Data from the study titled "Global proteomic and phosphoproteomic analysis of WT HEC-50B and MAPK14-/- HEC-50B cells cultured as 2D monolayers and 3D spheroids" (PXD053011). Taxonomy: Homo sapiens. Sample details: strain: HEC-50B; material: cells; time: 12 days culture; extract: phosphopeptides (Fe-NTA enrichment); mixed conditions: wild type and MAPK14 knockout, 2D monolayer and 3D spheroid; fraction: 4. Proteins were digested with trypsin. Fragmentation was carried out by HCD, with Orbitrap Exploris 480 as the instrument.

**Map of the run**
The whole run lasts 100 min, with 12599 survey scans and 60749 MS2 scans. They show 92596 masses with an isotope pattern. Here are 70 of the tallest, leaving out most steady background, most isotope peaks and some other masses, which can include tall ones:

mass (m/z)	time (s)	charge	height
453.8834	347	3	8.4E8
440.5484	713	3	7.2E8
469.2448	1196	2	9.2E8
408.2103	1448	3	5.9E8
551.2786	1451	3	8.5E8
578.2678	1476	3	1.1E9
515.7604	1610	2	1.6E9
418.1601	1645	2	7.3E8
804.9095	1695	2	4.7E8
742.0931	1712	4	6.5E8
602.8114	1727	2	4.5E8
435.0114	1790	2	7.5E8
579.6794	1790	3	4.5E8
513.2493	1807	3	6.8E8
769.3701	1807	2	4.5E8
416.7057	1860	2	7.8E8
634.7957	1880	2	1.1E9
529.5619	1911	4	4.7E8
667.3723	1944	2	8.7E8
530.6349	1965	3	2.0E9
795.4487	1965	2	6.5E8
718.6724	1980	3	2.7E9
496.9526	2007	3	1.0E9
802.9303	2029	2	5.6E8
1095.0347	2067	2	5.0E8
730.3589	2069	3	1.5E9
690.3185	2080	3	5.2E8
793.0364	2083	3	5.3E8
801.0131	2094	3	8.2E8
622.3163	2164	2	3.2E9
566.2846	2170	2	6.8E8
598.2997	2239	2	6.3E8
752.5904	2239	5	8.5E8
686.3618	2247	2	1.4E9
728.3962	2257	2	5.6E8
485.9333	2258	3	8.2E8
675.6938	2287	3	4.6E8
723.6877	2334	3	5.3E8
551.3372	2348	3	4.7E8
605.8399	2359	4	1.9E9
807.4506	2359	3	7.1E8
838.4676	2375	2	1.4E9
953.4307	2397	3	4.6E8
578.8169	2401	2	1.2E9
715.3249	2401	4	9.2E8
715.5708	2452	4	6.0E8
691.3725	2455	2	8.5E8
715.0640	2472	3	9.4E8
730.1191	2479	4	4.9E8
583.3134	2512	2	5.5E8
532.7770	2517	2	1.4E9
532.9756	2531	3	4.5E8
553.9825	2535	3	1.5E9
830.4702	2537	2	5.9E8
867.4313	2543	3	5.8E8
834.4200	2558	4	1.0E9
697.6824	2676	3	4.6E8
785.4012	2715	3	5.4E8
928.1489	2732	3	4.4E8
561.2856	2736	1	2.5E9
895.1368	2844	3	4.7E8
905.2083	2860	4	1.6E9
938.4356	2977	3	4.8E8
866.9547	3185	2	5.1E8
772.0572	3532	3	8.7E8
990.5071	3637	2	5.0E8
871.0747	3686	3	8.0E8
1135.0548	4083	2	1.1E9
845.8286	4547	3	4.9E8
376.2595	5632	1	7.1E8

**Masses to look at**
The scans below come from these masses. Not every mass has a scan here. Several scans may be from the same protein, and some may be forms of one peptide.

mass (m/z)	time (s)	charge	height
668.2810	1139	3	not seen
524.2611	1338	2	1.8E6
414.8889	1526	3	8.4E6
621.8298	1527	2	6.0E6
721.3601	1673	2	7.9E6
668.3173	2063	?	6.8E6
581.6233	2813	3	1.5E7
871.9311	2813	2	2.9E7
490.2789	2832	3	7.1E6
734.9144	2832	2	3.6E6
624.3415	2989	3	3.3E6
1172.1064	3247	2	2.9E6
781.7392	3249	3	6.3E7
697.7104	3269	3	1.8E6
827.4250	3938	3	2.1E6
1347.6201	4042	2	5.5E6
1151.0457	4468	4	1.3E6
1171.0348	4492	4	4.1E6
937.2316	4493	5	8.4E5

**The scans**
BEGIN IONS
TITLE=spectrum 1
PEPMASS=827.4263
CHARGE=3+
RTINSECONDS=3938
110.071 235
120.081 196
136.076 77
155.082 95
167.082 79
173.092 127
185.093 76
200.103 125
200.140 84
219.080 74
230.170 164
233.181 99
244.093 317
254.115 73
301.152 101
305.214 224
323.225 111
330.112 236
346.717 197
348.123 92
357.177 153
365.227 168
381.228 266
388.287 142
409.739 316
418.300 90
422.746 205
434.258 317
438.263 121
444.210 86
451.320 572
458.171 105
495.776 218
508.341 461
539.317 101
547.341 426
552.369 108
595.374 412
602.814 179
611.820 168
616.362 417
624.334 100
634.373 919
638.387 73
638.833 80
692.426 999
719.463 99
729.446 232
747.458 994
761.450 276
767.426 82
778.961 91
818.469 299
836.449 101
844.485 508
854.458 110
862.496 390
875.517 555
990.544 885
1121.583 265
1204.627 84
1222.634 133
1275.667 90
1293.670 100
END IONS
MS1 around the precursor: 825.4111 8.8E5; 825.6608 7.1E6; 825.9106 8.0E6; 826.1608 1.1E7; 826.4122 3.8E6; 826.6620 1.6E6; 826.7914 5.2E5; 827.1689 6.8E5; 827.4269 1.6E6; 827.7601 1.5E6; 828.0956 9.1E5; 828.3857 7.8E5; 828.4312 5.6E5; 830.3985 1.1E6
Top hit: (+304.21)-EISIQDMTAQVTS(+79.97)PSGK(+304.21) (99%)
Protein: Filamin-A (FLNA, P21333)
Identified fragments:
m/z 155.082: TA-H2O internal
m/z 167.082: PS-H2O internal
m/z 173.092: TA internal
m/z 185.093: PS internal
m/z 200.103: AQ internal
m/z 244.093: QD internal
m/z 301.152: TAQ internal
m/z 305.214: intact tag
m/z 330.112: DMT-H2O internal
m/z 346.717: y4 2+
m/z 348.123: DMT internal
m/z 357.177: IQD internal
m/z 381.228: y5-H3PO4 2+
m/z 434.258: b1
m/z 444.210: SIQD internal
m/z 451.320: y1
m/z 508.341: y2
m/z 547.341: b2
m/z 595.374: y3
m/z 616.362: b3-H2O
m/z 634.373: b3
m/z 692.426: y4
m/z 719.463: a4
m/z 729.446: b4-H2O
m/z 747.458: b4
m/z 761.450: y5-H3PO4
m/z 862.496: y6-H3PO4
m/z 875.517: b5
m/z 990.544: b6
m/z 1121.583: b7
m/z 1204.627: b8-H2O
m/z 1222.634: b8
m/z 1275.667: b9-H2O
m/z 1293.670: b9

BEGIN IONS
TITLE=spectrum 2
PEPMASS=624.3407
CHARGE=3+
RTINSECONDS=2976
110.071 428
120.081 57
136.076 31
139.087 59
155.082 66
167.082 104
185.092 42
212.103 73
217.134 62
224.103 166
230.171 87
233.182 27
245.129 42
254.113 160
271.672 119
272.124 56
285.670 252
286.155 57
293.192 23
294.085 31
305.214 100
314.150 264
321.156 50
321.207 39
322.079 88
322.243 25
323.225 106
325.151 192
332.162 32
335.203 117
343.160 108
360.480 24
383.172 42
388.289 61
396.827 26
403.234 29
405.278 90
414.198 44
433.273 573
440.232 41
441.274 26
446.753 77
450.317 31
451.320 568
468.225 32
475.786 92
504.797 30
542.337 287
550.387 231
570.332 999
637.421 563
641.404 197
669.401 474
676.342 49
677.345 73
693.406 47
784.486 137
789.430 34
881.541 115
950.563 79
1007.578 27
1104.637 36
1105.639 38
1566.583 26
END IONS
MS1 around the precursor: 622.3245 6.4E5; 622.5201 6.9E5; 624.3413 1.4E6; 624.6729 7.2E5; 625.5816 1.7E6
Top hit: (+304.21)-QHVPGS(+79.97)PFSVK(+304.21) (99%)
Protein: Filamin-A (FLNA, P21333)
Identified fragments:
m/z 110.071: immonium H
m/z 120.081: immonium F
m/z 155.082: PG internal
m/z 217.134: PF-CO internal
m/z 245.129: PF internal
m/z 285.670: b2 2+
m/z 305.214: intact tag
m/z 314.150: PFS-H2O internal
m/z 322.079: PGS(+79.97) internal
m/z 332.162: PFS internal
m/z 335.203: b3 2+
m/z 403.234: b5-H2O 2+
m/z 405.278: a1
m/z 433.273: b1
m/z 441.274: y5 2+
m/z 446.753: b6-H3PO4 2+
m/z 451.320: y1
m/z 475.786: y6-H3PO4 2+
m/z 542.337: a2
m/z 550.387: y2
m/z 570.332: b2
m/z 637.421: y3
m/z 641.404: a3
m/z 669.401: b3
m/z 784.486: y4
m/z 881.541: y5
m/z 950.563: y6-H3PO4
m/z 1007.578: y7-H3PO4
m/z 1104.637: y8-H3PO4
m/z 1105.639: y8-H3PO4 M+1

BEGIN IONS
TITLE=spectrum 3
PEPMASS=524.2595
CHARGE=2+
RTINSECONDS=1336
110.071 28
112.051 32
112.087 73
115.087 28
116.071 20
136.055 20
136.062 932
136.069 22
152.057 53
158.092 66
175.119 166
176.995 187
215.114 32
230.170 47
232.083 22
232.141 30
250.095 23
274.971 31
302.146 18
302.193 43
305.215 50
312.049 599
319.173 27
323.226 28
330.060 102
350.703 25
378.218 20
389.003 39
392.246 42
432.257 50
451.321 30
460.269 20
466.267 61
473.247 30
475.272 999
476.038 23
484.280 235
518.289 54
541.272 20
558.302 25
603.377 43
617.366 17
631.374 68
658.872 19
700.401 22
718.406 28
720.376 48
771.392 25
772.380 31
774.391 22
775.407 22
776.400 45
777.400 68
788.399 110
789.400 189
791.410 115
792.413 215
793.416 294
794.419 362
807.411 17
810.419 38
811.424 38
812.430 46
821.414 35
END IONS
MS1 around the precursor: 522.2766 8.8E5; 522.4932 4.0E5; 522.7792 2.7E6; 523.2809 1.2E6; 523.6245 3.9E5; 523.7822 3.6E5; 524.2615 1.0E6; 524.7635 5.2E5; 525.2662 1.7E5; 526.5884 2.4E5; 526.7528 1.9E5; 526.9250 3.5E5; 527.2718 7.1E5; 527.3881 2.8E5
Top hit: (+304.21)-SGS(+79.97)LSGR (85%)
Protein: Serine/threonine-protein kinase N1 (PKN1, Q16512)
Identified fragments:
m/z 112.087: immonium R-NH3
m/z 158.092: y1-NH3
m/z 175.119: y1
m/z 215.114: y2-NH3
m/z 232.141: y2
m/z 302.146: y3-NH3
m/z 305.215: intact tag
m/z 319.173: y3
m/z 392.246: b1
m/z 432.257: y4
m/z 475.272: precursor-H3PO4 2+
m/z 518.289: b3-H3PO4
m/z 558.302: y6-H3PO4
m/z 631.374: b4-H3PO4
m/z 718.406: b5-H3PO4

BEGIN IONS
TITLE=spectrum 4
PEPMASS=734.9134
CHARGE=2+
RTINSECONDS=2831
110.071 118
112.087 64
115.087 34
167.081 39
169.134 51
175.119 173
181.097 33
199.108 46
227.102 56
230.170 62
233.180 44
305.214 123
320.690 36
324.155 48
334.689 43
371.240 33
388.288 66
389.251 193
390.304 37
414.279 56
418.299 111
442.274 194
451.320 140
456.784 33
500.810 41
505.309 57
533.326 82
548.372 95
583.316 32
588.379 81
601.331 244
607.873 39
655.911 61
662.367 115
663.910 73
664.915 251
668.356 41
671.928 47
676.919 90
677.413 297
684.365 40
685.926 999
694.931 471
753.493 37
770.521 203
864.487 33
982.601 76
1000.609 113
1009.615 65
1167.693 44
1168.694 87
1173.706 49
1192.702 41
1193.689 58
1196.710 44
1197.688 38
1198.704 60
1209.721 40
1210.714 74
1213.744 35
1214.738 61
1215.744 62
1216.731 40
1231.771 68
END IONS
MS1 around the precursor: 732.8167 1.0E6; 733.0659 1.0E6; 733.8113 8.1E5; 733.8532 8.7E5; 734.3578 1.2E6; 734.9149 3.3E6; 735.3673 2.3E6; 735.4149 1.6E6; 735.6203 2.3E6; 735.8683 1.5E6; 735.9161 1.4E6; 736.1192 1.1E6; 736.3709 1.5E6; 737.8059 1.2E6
Top hit: (+304.21)-ILRT(+79.97)PDTIR (98%)
Protein: Clathrin heavy chain 1 (CLTC, Q00610)
Identified fragments:
m/z 112.087: immonium R-NH3
m/z 175.119: y1
m/z 305.214: intact tag
m/z 371.240: y3-H2O
m/z 389.251: y3
m/z 390.304: a1
m/z 418.299: b1
m/z 583.316: y5-H2O
m/z 601.331: y5
m/z 684.365: y6-H3PO4
m/z 685.926: precursor-H3PO4 2+
m/z 770.521: b4-H3PO4
m/z 982.601: b6-H3PO4
m/z 1196.710: b8-H3PO4

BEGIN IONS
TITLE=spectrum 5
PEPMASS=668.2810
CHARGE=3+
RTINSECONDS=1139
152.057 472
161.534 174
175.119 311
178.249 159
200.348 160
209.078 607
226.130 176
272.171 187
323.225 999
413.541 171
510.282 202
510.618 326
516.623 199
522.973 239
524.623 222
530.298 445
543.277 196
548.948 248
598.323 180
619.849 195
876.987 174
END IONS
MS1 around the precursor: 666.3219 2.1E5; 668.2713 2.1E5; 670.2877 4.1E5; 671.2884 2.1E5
Top hit: no peptide assigned

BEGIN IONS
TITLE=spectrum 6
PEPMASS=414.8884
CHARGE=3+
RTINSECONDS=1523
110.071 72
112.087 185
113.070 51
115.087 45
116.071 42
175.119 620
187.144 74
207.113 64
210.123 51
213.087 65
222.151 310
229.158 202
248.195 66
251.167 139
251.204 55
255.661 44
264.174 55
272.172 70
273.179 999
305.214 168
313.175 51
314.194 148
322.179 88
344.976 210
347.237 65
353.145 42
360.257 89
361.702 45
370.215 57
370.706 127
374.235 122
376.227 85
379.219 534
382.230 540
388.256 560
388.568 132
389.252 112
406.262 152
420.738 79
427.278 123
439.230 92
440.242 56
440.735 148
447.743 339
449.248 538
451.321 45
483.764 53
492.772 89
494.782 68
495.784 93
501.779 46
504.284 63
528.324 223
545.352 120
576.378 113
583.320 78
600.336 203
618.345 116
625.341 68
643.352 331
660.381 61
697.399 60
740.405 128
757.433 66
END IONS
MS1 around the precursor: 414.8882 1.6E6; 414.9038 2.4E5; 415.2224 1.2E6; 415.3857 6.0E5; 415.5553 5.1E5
Top hit: (+304.21)-T(+79.97)PDTIRR (99%)
Protein: Clathrin heavy chain 1 (CLTC, Q00610)
Identified fragments:
m/z 112.087: immonium R-NH3
m/z 175.119: y1
m/z 213.087: PD internal
m/z 264.174: y4-H2O 2+
m/z 273.179: y4 2+
m/z 305.214: intact tag
m/z 314.194: y2-NH3
m/z 322.179: y5-NH3 2+
m/z 370.215: y6-H2O 2+
m/z 370.706: y6-NH3 2+
m/z 379.219: y6 2+
m/z 382.230: precursor-H3PO4 3+
m/z 427.278: y3-NH3
m/z 528.324: y4-NH3
m/z 545.352: y4
m/z 583.320: PDTIR internal
m/z 600.336: b3-H3PO4
m/z 643.352: y5-NH3
m/z 660.381: y5
m/z 740.405: y6-NH3
m/z 757.433: y6

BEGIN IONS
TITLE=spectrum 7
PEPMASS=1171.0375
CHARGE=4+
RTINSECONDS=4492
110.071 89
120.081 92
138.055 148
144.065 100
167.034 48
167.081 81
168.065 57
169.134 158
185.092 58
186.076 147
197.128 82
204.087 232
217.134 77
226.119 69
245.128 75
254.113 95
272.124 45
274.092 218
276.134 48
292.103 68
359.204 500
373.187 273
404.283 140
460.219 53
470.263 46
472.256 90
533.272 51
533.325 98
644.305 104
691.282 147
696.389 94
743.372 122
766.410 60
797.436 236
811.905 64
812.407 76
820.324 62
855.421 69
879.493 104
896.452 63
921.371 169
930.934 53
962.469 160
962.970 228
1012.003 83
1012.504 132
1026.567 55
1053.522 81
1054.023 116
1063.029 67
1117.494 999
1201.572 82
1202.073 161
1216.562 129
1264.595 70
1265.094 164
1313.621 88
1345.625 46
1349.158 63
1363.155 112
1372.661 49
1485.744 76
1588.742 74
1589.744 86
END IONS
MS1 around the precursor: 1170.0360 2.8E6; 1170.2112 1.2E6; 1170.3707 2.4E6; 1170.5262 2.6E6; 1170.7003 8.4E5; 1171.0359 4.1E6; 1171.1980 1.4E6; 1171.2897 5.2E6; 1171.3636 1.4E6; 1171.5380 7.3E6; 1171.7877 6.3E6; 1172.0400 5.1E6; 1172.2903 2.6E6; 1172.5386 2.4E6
Top hit: (+304.21)-VEYTPYEEGLHSVDVTYDGS(+79.97)PVPSSPFQVPVTEGC(+57.02)DPSR (50%); or (+304.21)-VEYTPYEEGLHSVDVTYDGSPVPSS(+79.97)PFQVPVTEGC(+57.02)DPSR (30%); or (+304.21)-VEYTPYEEGLHSVDVT(+79.97)YDGSPVPSSPFQVPVTEGC(+57.02)DPSR (10%); or (+304.21)-VEYTPYEEGLHSVDVTYDGSPVPS(+79.97)SPFQVPVTEGC(+57.02)DPSR (5%)
These differ only in where the modification sits.
Protein: Filamin-A (FLNA, P21333)
Identified fragments (best match):
m/z 110.071: immonium H
m/z 120.081: immonium F
m/z 167.081: PS-H2O internal
m/z 169.134: PV-CO internal
m/z 185.092: PS internal
m/z 197.128: PV internal
m/z 217.134: PF-CO internal
m/z 245.128: PF internal
m/z 254.113: PSS-H2O internal
m/z 272.124: PSS internal
m/z 276.134: FQ internal
m/z 359.204: y3
m/z 373.187: PFQ internal
m/z 404.283: b1
m/z 460.219: SPFQ internal
m/z 472.256: PFQV internal
m/z 533.325: b2
m/z 644.305: PSSPFQ internal
m/z 691.282: y6
m/z 696.389: b3
m/z 797.436: b4
m/z 811.905: b11 2+
m/z 812.407: b11 2+ M+1
m/z 820.324: y7
m/z 855.421: b12 2+
m/z 921.371: y8
m/z 962.469: b14 2+
m/z 962.970: b14 2+ M+1
m/z 1012.003: b15 2+
m/z 1012.504: b15 2+ M+1
m/z 1053.522: b16-H2O 2+
m/z 1054.023: b16-H2O 2+ M+1
m/z 1117.494: y10
m/z 1201.572: b18 2+
m/z 1202.073: b18 2+ M+1
m/z 1216.562: y11
m/z 1264.595: b20-H3PO4 2+
m/z 1265.094: b20-H3PO4 2+ M+1
m/z 1372.661: b9
m/z 1485.744: b10
m/z 1588.742: y14
m/z 1589.744: y14 M+1

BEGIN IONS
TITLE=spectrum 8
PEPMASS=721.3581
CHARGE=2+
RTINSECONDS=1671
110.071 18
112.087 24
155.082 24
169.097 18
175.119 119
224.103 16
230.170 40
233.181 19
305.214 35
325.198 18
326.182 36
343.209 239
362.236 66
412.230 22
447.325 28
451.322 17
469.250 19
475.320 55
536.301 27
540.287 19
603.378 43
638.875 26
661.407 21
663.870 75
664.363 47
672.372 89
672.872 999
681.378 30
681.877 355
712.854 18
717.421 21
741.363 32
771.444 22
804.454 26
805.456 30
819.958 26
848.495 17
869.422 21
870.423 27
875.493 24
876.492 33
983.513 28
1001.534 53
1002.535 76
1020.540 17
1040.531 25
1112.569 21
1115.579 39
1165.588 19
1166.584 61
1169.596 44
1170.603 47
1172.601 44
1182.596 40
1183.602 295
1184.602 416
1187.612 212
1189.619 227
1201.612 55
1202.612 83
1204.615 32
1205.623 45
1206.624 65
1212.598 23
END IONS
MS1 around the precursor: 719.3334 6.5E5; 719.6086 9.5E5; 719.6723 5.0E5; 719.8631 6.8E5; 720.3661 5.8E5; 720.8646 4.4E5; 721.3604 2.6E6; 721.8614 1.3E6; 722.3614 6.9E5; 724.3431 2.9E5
Top hit: (+304.21)-GLQGGSAGS(+79.97)PAR (99%)
Protein: Filamin-A (FLNA, P21333)
Identified fragments:
m/z 112.087: immonium R-NH3
m/z 175.119: y1
m/z 305.214: intact tag
m/z 325.198: y3-H2O
m/z 326.182: y3-NH3
m/z 343.209: y3
m/z 362.236: b1
m/z 412.230: y4-H3PO4
m/z 447.325: a2
m/z 469.250: y5-H3PO4
m/z 475.320: b2
m/z 540.287: y6-H3PO4
m/z 603.378: b3
m/z 672.372: precursor-H3PO4 2+
m/z 717.421: b5
m/z 741.363: y9-H3PO4
m/z 804.454: b6
m/z 869.422: y10-H3PO4
m/z 875.493: b7
m/z 1001.534: b9-H3PO4

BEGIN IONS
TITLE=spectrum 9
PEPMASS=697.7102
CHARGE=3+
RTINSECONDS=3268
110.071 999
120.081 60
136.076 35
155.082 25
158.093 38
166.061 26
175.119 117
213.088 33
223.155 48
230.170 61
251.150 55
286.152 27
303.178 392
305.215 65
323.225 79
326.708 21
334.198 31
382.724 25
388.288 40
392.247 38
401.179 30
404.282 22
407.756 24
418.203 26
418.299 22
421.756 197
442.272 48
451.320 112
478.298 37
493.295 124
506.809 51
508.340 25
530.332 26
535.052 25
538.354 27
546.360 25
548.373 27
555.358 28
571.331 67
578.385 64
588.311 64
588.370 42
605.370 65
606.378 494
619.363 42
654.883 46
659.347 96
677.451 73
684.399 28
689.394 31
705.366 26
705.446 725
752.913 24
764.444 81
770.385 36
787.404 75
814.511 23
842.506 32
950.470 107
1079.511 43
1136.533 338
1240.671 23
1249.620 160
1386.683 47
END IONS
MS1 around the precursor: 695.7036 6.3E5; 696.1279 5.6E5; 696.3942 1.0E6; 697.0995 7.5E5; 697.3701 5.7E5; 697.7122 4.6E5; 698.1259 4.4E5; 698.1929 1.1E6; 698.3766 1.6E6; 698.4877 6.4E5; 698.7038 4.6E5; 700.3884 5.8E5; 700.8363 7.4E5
Top hit: (+304.21)-STLVHLGEYQAAVDGAR (99%)
Protein: Clathrin heavy chain 1 (CLTC, Q00610)
Identified fragments:
m/z 110.071: immonium H
m/z 136.076: immonium Y
m/z 158.093: y1-NH3
m/z 175.119: y1
m/z 223.155: HL-CO internal
m/z 251.150: HL internal
m/z 286.152: y3-NH3
m/z 303.178: y3
m/z 305.215: intact tag
m/z 392.247: b1
m/z 401.179: y4-NH3
m/z 418.203: y4
m/z 421.756: b5 2+
m/z 478.298: b6 2+
m/z 493.295: b2
m/z 506.809: b7 2+
m/z 571.331: b8 2+
m/z 578.385: a3
m/z 588.311: y6
m/z 588.370: b3-H2O
m/z 606.378: b3
m/z 659.347: y7
m/z 677.451: a4
m/z 705.446: b4
m/z 770.385: y8-NH3
m/z 787.404: y8
m/z 814.511: a5
m/z 842.506: b5
m/z 950.470: y9
m/z 1079.511: y10
m/z 1136.533: y11
m/z 1249.620: y12
m/z 1386.683: y13

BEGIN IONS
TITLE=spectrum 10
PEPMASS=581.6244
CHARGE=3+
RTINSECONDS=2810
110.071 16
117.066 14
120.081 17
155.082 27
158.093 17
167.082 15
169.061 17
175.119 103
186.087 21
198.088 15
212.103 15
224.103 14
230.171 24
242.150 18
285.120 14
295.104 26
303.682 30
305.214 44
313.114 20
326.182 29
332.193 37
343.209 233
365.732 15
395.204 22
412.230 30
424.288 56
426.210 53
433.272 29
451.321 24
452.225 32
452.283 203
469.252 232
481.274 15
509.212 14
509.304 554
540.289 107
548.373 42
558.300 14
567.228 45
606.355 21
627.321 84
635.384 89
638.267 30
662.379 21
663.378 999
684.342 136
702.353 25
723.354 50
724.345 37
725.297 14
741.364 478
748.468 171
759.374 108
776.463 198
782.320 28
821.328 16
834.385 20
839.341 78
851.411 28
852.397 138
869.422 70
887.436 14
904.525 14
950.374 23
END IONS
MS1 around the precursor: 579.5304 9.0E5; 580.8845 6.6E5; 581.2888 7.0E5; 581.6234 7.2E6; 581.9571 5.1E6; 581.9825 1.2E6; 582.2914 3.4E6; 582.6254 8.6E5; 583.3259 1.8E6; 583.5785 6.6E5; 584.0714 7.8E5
Against scan 8, the neutral mass is about 301.15 Da heavier. Recurring here: that scan's y1 and y3. Moved by the same mass: scan 8's b1 to 663.378 (b4 here), b2 to 776.463 (b5 here), b3 to 904.525 (b6 here).
Top hit: (+304.21)-FGPGLQGGSAGS(+79.97)PAR (99%)
Protein: Filamin-A (FLNA, P21333)
Identified fragments:
m/z 120.081: immonium F
m/z 155.082: GP internal
m/z 158.093: y1-NH3
m/z 175.119: y1
m/z 186.087: QG internal
m/z 212.103: GPG internal
m/z 242.150: LQ internal
m/z 305.214: intact tag
m/z 326.182: y3-NH3
m/z 343.209: y3
m/z 412.230: y4-H3PO4
m/z 424.288: a1
m/z 452.283: b1
m/z 469.252: y5-H3PO4
m/z 509.304: b2
m/z 540.289: y6-H3PO4
m/z 567.228: y5
m/z 606.355: b3
m/z 627.321: y7-H3PO4
m/z 635.384: a4
m/z 638.267: y6
m/z 663.378: b4
m/z 684.342: y8-H3PO4
m/z 725.297: y7
m/z 741.364: y9-H3PO4
m/z 748.468: a5
m/z 776.463: b5
m/z 782.320: y8
m/z 821.328: y9-H2O
m/z 839.341: y9
m/z 869.422: y10-H3PO4
m/z 904.525: b6
m/z 950.374: y10-NH3

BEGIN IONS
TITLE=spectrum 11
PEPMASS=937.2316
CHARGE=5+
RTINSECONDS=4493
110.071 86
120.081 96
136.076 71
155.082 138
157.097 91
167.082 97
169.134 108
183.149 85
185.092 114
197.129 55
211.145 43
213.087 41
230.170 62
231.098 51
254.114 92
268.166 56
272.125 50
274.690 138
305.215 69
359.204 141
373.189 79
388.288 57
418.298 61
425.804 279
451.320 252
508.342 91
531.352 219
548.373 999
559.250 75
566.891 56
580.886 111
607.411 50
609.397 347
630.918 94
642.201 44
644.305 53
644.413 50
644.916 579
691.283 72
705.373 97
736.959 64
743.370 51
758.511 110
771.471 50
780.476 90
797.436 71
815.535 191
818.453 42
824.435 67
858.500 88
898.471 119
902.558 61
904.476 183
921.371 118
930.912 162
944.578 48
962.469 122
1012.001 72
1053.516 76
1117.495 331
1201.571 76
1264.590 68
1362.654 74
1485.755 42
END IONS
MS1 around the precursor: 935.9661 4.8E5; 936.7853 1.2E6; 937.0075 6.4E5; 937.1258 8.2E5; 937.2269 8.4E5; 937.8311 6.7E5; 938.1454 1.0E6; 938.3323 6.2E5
Top hit: (+304.21)-VEYTPYEEGLHSVDVTYDGS(+79.97)PVPSSPFQVPVTEGC(+57.02)DPSR picked at isotope +1 (55%); or (+304.21)-VEYTPYEEGLHSVDVTYDGSPVPSS(+79.97)PFQVPVTEGC(+57.02)DPSR picked at isotope +1 (10%); or (+304.21)-VEYTPYEEGLHSVDVTYDGS(+79.97)PVPSSPFQ(+0.98)VPVTEGC(+57.02)DPSR (10%); or (+304.21)-VEYTPYEEGLHSVDVT(+79.97)YDGSPVPSSPFQVPVTEGC(+57.02)DPSR picked at isotope +1 (5%)
Protein: Filamin-A (FLNA, P21333)
Identified fragments (best match):
m/z 110.071: immonium H
m/z 120.081: immonium F
m/z 136.076: immonium Y
m/z 254.114: PSS-H2O internal
m/z 272.125: PSS internal
m/z 305.215: intact tag
m/z 359.204: y3
m/z 373.189: PFQ internal
m/z 559.250: y10 2+
m/z 644.305: PSSPFQ internal
m/z 691.283: y6
m/z 797.436: b4
m/z 921.371: y8
m/z 962.469: b14 2+
m/z 1012.001: b15 2+
m/z 1053.516: b16-H2O 2+
m/z 1117.495: y10
m/z 1201.571: b18 2+
m/z 1264.590: b20-H3PO4 2+
m/z 1362.654: b22-H3PO4 2+
m/z 1485.755: b10

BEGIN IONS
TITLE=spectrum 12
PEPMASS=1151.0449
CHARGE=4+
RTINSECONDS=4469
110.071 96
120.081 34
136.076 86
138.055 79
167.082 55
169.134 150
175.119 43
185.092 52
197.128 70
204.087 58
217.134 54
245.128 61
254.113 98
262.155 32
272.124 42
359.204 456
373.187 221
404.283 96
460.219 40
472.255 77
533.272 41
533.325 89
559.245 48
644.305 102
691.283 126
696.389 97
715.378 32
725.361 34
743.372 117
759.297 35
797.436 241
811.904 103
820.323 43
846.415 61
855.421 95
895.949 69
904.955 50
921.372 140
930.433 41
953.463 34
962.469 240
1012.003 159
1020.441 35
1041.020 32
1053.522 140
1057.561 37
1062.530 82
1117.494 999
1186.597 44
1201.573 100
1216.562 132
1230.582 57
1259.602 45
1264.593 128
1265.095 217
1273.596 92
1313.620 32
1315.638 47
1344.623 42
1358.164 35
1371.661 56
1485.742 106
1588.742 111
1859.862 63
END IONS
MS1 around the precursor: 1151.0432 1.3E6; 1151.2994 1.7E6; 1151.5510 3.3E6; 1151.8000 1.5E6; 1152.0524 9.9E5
Top hit: (+304.21)-VEYTPYEEGLHSVDVTYDGSPVPSSPFQVPVTEGC(+57.02)DPSR (99%)
Protein: Filamin-A (FLNA, P21333)
Identified fragments:
m/z 110.071: immonium H
m/z 120.081: immonium F
m/z 136.076: immonium Y
m/z 167.082: SP-H2O internal
m/z 169.134: PV-CO internal
m/z 175.119: y1
m/z 185.092: SP internal
m/z 197.128: PV internal
m/z 217.134: PF-CO internal
m/z 245.128: PF internal
m/z 254.113: PSS-H2O internal
m/z 272.124: PSS internal
m/z 359.204: y3
m/z 373.187: PFQ internal
m/z 404.283: b1
m/z 460.219: SPFQ internal
m/z 472.255: PFQV internal
m/z 533.325: b2
m/z 644.305: PSSPFQ internal
m/z 691.283: y6
m/z 696.389: b3
m/z 797.436: b4
m/z 811.904: b11 2+
m/z 820.323: y7
m/z 846.415: b12-H2O 2+
m/z 855.421: b12 2+
m/z 895.949: b13-H2O 2+
m/z 904.955: b13 2+
m/z 921.372: y8
m/z 930.433: y17 2+
m/z 953.463: b14-H2O 2+
m/z 962.469: b14 2+
m/z 1012.003: b15 2+
m/z 1020.441: y9
m/z 1053.522: b16-H2O 2+
m/z 1057.561: b6
m/z 1062.530: b16 2+
m/z 1117.494: y10
m/z 1186.597: b7
m/z 1201.573: b18 2+
m/z 1216.562: y11
m/z 1264.593: b20-H2O 2+
m/z 1265.095: b20-H2O 2+ M+1
m/z 1273.596: b20 2+
m/z 1315.638: b8
m/z 1344.623: y12
m/z 1371.661: b22 2+
m/z 1485.742: b10
m/z 1588.742: y14
m/z 1859.862: y17

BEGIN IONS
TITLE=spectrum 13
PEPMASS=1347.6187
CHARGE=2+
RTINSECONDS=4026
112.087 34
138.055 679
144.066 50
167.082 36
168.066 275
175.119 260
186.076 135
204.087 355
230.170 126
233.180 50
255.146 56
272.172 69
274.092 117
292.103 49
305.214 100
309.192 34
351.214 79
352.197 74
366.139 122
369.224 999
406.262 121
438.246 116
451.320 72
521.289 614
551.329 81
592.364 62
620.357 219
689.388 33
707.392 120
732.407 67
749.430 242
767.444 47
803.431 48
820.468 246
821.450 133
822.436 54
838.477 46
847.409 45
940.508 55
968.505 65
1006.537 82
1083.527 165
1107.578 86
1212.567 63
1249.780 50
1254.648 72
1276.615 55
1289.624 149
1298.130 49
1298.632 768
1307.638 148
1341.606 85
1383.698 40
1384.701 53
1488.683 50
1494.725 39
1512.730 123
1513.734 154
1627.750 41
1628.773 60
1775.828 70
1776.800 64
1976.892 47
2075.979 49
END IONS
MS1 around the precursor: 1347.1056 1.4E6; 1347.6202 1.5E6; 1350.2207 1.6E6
Top hit: (+304.21)-TDVSNFDEEFTGEAPTLS(+79.97)PPR picked at isotope +1 (99%)
Protein: Serine/threonine-protein kinase N1 (PKN1, Q16512)
Identified fragments:
m/z 112.087: immonium R-NH3
m/z 175.119: y1
m/z 255.146: y2-NH3
m/z 272.172: y2
m/z 305.214: intact tag
m/z 351.214: y3-H2O
m/z 352.197: y3-NH3
m/z 369.224: y3
m/z 406.262: b1
m/z 438.246: y4-H3PO4
m/z 521.289: b2
m/z 551.329: y5-H3PO4
m/z 592.364: a3
m/z 620.357: b3
m/z 707.392: b4
m/z 749.430: y7-H3PO4
m/z 820.468: y8-H3PO4
m/z 847.409: y7
m/z 940.508: a6
m/z 968.505: b6
m/z 1006.537: y10-H3PO4
m/z 1083.527: b7
m/z 1107.578: y11-H3PO4
m/z 1212.567: b8
m/z 1254.648: y12-H3PO4
m/z 1298.130: precursor-H3PO4 2+
m/z 1298.632: precursor-H3PO4 2+ M+1
m/z 1341.606: b9
m/z 1383.698: y13-H3PO4
m/z 1384.701: y13-H3PO4 M+1
m/z 1488.683: b10
m/z 1512.730: y14-H3PO4
m/z 1513.734: y14-H3PO4 M+1
m/z 1627.750: y15-H3PO4

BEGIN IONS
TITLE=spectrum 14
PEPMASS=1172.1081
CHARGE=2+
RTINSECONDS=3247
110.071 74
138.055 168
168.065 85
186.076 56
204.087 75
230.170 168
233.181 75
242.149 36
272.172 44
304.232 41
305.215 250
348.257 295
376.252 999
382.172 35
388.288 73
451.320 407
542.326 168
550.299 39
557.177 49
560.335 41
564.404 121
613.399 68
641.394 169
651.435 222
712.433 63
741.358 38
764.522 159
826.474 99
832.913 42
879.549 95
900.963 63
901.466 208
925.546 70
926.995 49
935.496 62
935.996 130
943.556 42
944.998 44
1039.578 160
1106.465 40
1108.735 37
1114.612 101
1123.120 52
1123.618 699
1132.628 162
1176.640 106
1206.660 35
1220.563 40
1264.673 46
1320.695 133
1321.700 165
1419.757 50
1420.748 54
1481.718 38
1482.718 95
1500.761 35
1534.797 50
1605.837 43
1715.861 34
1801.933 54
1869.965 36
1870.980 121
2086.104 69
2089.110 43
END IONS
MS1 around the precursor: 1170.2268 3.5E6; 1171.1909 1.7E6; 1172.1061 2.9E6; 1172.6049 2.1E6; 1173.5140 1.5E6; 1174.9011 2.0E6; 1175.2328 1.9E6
Top hit: (+304.21)-APS(+79.97)VANVGSHC(+57.02)DLSLK(+304.21) (99%)
Protein: Filamin-A (FLNA, P21333)
Identified fragments:
m/z 110.071: immonium H
m/z 305.215: intact tag
m/z 348.257: a1
m/z 376.252: b1
m/z 451.320: y1
m/z 542.326: b3-H3PO4
m/z 564.404: y2
m/z 641.394: b4-H3PO4
m/z 651.435: y3
m/z 712.433: b5-H3PO4
m/z 741.358: b12-H3PO4 2+
m/z 764.522: y4
m/z 826.474: b6-H3PO4
m/z 879.549: y5
m/z 925.546: b7-H3PO4
m/z 935.496: y15-H3PO4 2+
m/z 935.996: y15-H3PO4 2+ M+1
m/z 1039.578: y6
m/z 1123.120: precursor-H3PO4 2+
m/z 1176.640: y7
m/z 1206.660: b10-H3PO4
m/z 1320.695: y9
m/z 1321.700: y9 M+1
m/z 1419.757: y10
m/z 1481.718: b12-H3PO4
m/z 1869.965: y15-H3PO4

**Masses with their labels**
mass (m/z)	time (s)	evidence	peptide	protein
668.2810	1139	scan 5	unlabelled	-
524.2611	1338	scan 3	(+304.21)-SGS(+79.97)LSGR	PKN1
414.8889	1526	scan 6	(+304.21)-T(+79.97)PDTIRR	CLTC
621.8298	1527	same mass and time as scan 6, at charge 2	(+304.21)-T(+79.97)PDTIRR	CLTC
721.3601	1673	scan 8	(+304.21)-GLQGGSAGS(+79.97)PAR	FLNA
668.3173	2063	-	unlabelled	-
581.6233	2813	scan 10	(+304.21)-FGPGLQGGSAGS(+79.97)PAR	FLNA
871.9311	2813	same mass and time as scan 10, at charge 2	(+304.21)-FGPGLQGGSAGS(+79.97)PAR	FLNA
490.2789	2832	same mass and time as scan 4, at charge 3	(+304.21)-ILRT(+79.97)PDTIR	CLTC
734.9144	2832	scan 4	(+304.21)-ILRT(+79.97)PDTIR	CLTC
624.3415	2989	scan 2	(+304.21)-QHVPGS(+79.97)PFSVK(+304.21)	FLNA
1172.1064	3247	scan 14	(+304.21)-APS(+79.97)VANVGSHC(+57.02)DLSLK(+304.21)	FLNA
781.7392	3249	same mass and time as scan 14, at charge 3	(+304.21)-APS(+79.97)VANVGSHC(+57.02)DLSLK(+304.21)	FLNA
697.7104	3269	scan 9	(+304.21)-STLVHLGEYQAAVDGAR	CLTC
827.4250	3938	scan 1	(+304.21)-EISIQDMTAQVTS(+79.97)PSGK(+304.21)	FLNA
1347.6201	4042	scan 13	(+304.21)-TDVSNFDEEFTGEAPTLS(+79.97)PPR picked at isotope +1	PKN1
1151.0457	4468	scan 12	(+304.21)-VEYTPYEEGLHSVDVTYDGSPVPSSPFQVPVTEGC(+57.02)DPSR	FLNA
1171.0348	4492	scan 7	(+304.21)-VEYTPYEEGLHSVDVTYDGS(+79.97)PVPSSPFQVPVTEGC(+57.02)DPSR (site uncertain)	FLNA
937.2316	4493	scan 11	(+304.21)-VEYTPYEEGLHSVDVTYDGS(+79.97)PVPSSPFQVPVTEGC(+57.02)DPSR picked at isotope +1 (modification uncertain)	FLNA

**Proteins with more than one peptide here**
- Scans 1, 2, 7, 8, 10, 11, 12 and 14: 6 peptides of Filamin-A (FLNA, P21333). These scans cover residues 1073-1087, 1319-1357, 2123-2133, 2150-2165 and 2168-2184 of its 2647 residues.
- Scans 3 and 13: 2 peptides of Serine/threonine-protein kinase N1 (PKN1, Q16512). These scans cover residues 372-378 and 899-919 of its 942 residues.
- Scans 4, 6 and 9: 3 peptides of Clathrin heavy chain 1 (CLTC, Q00610). These scans cover residues 391-400 and 1229-1245 of its 1675 residues.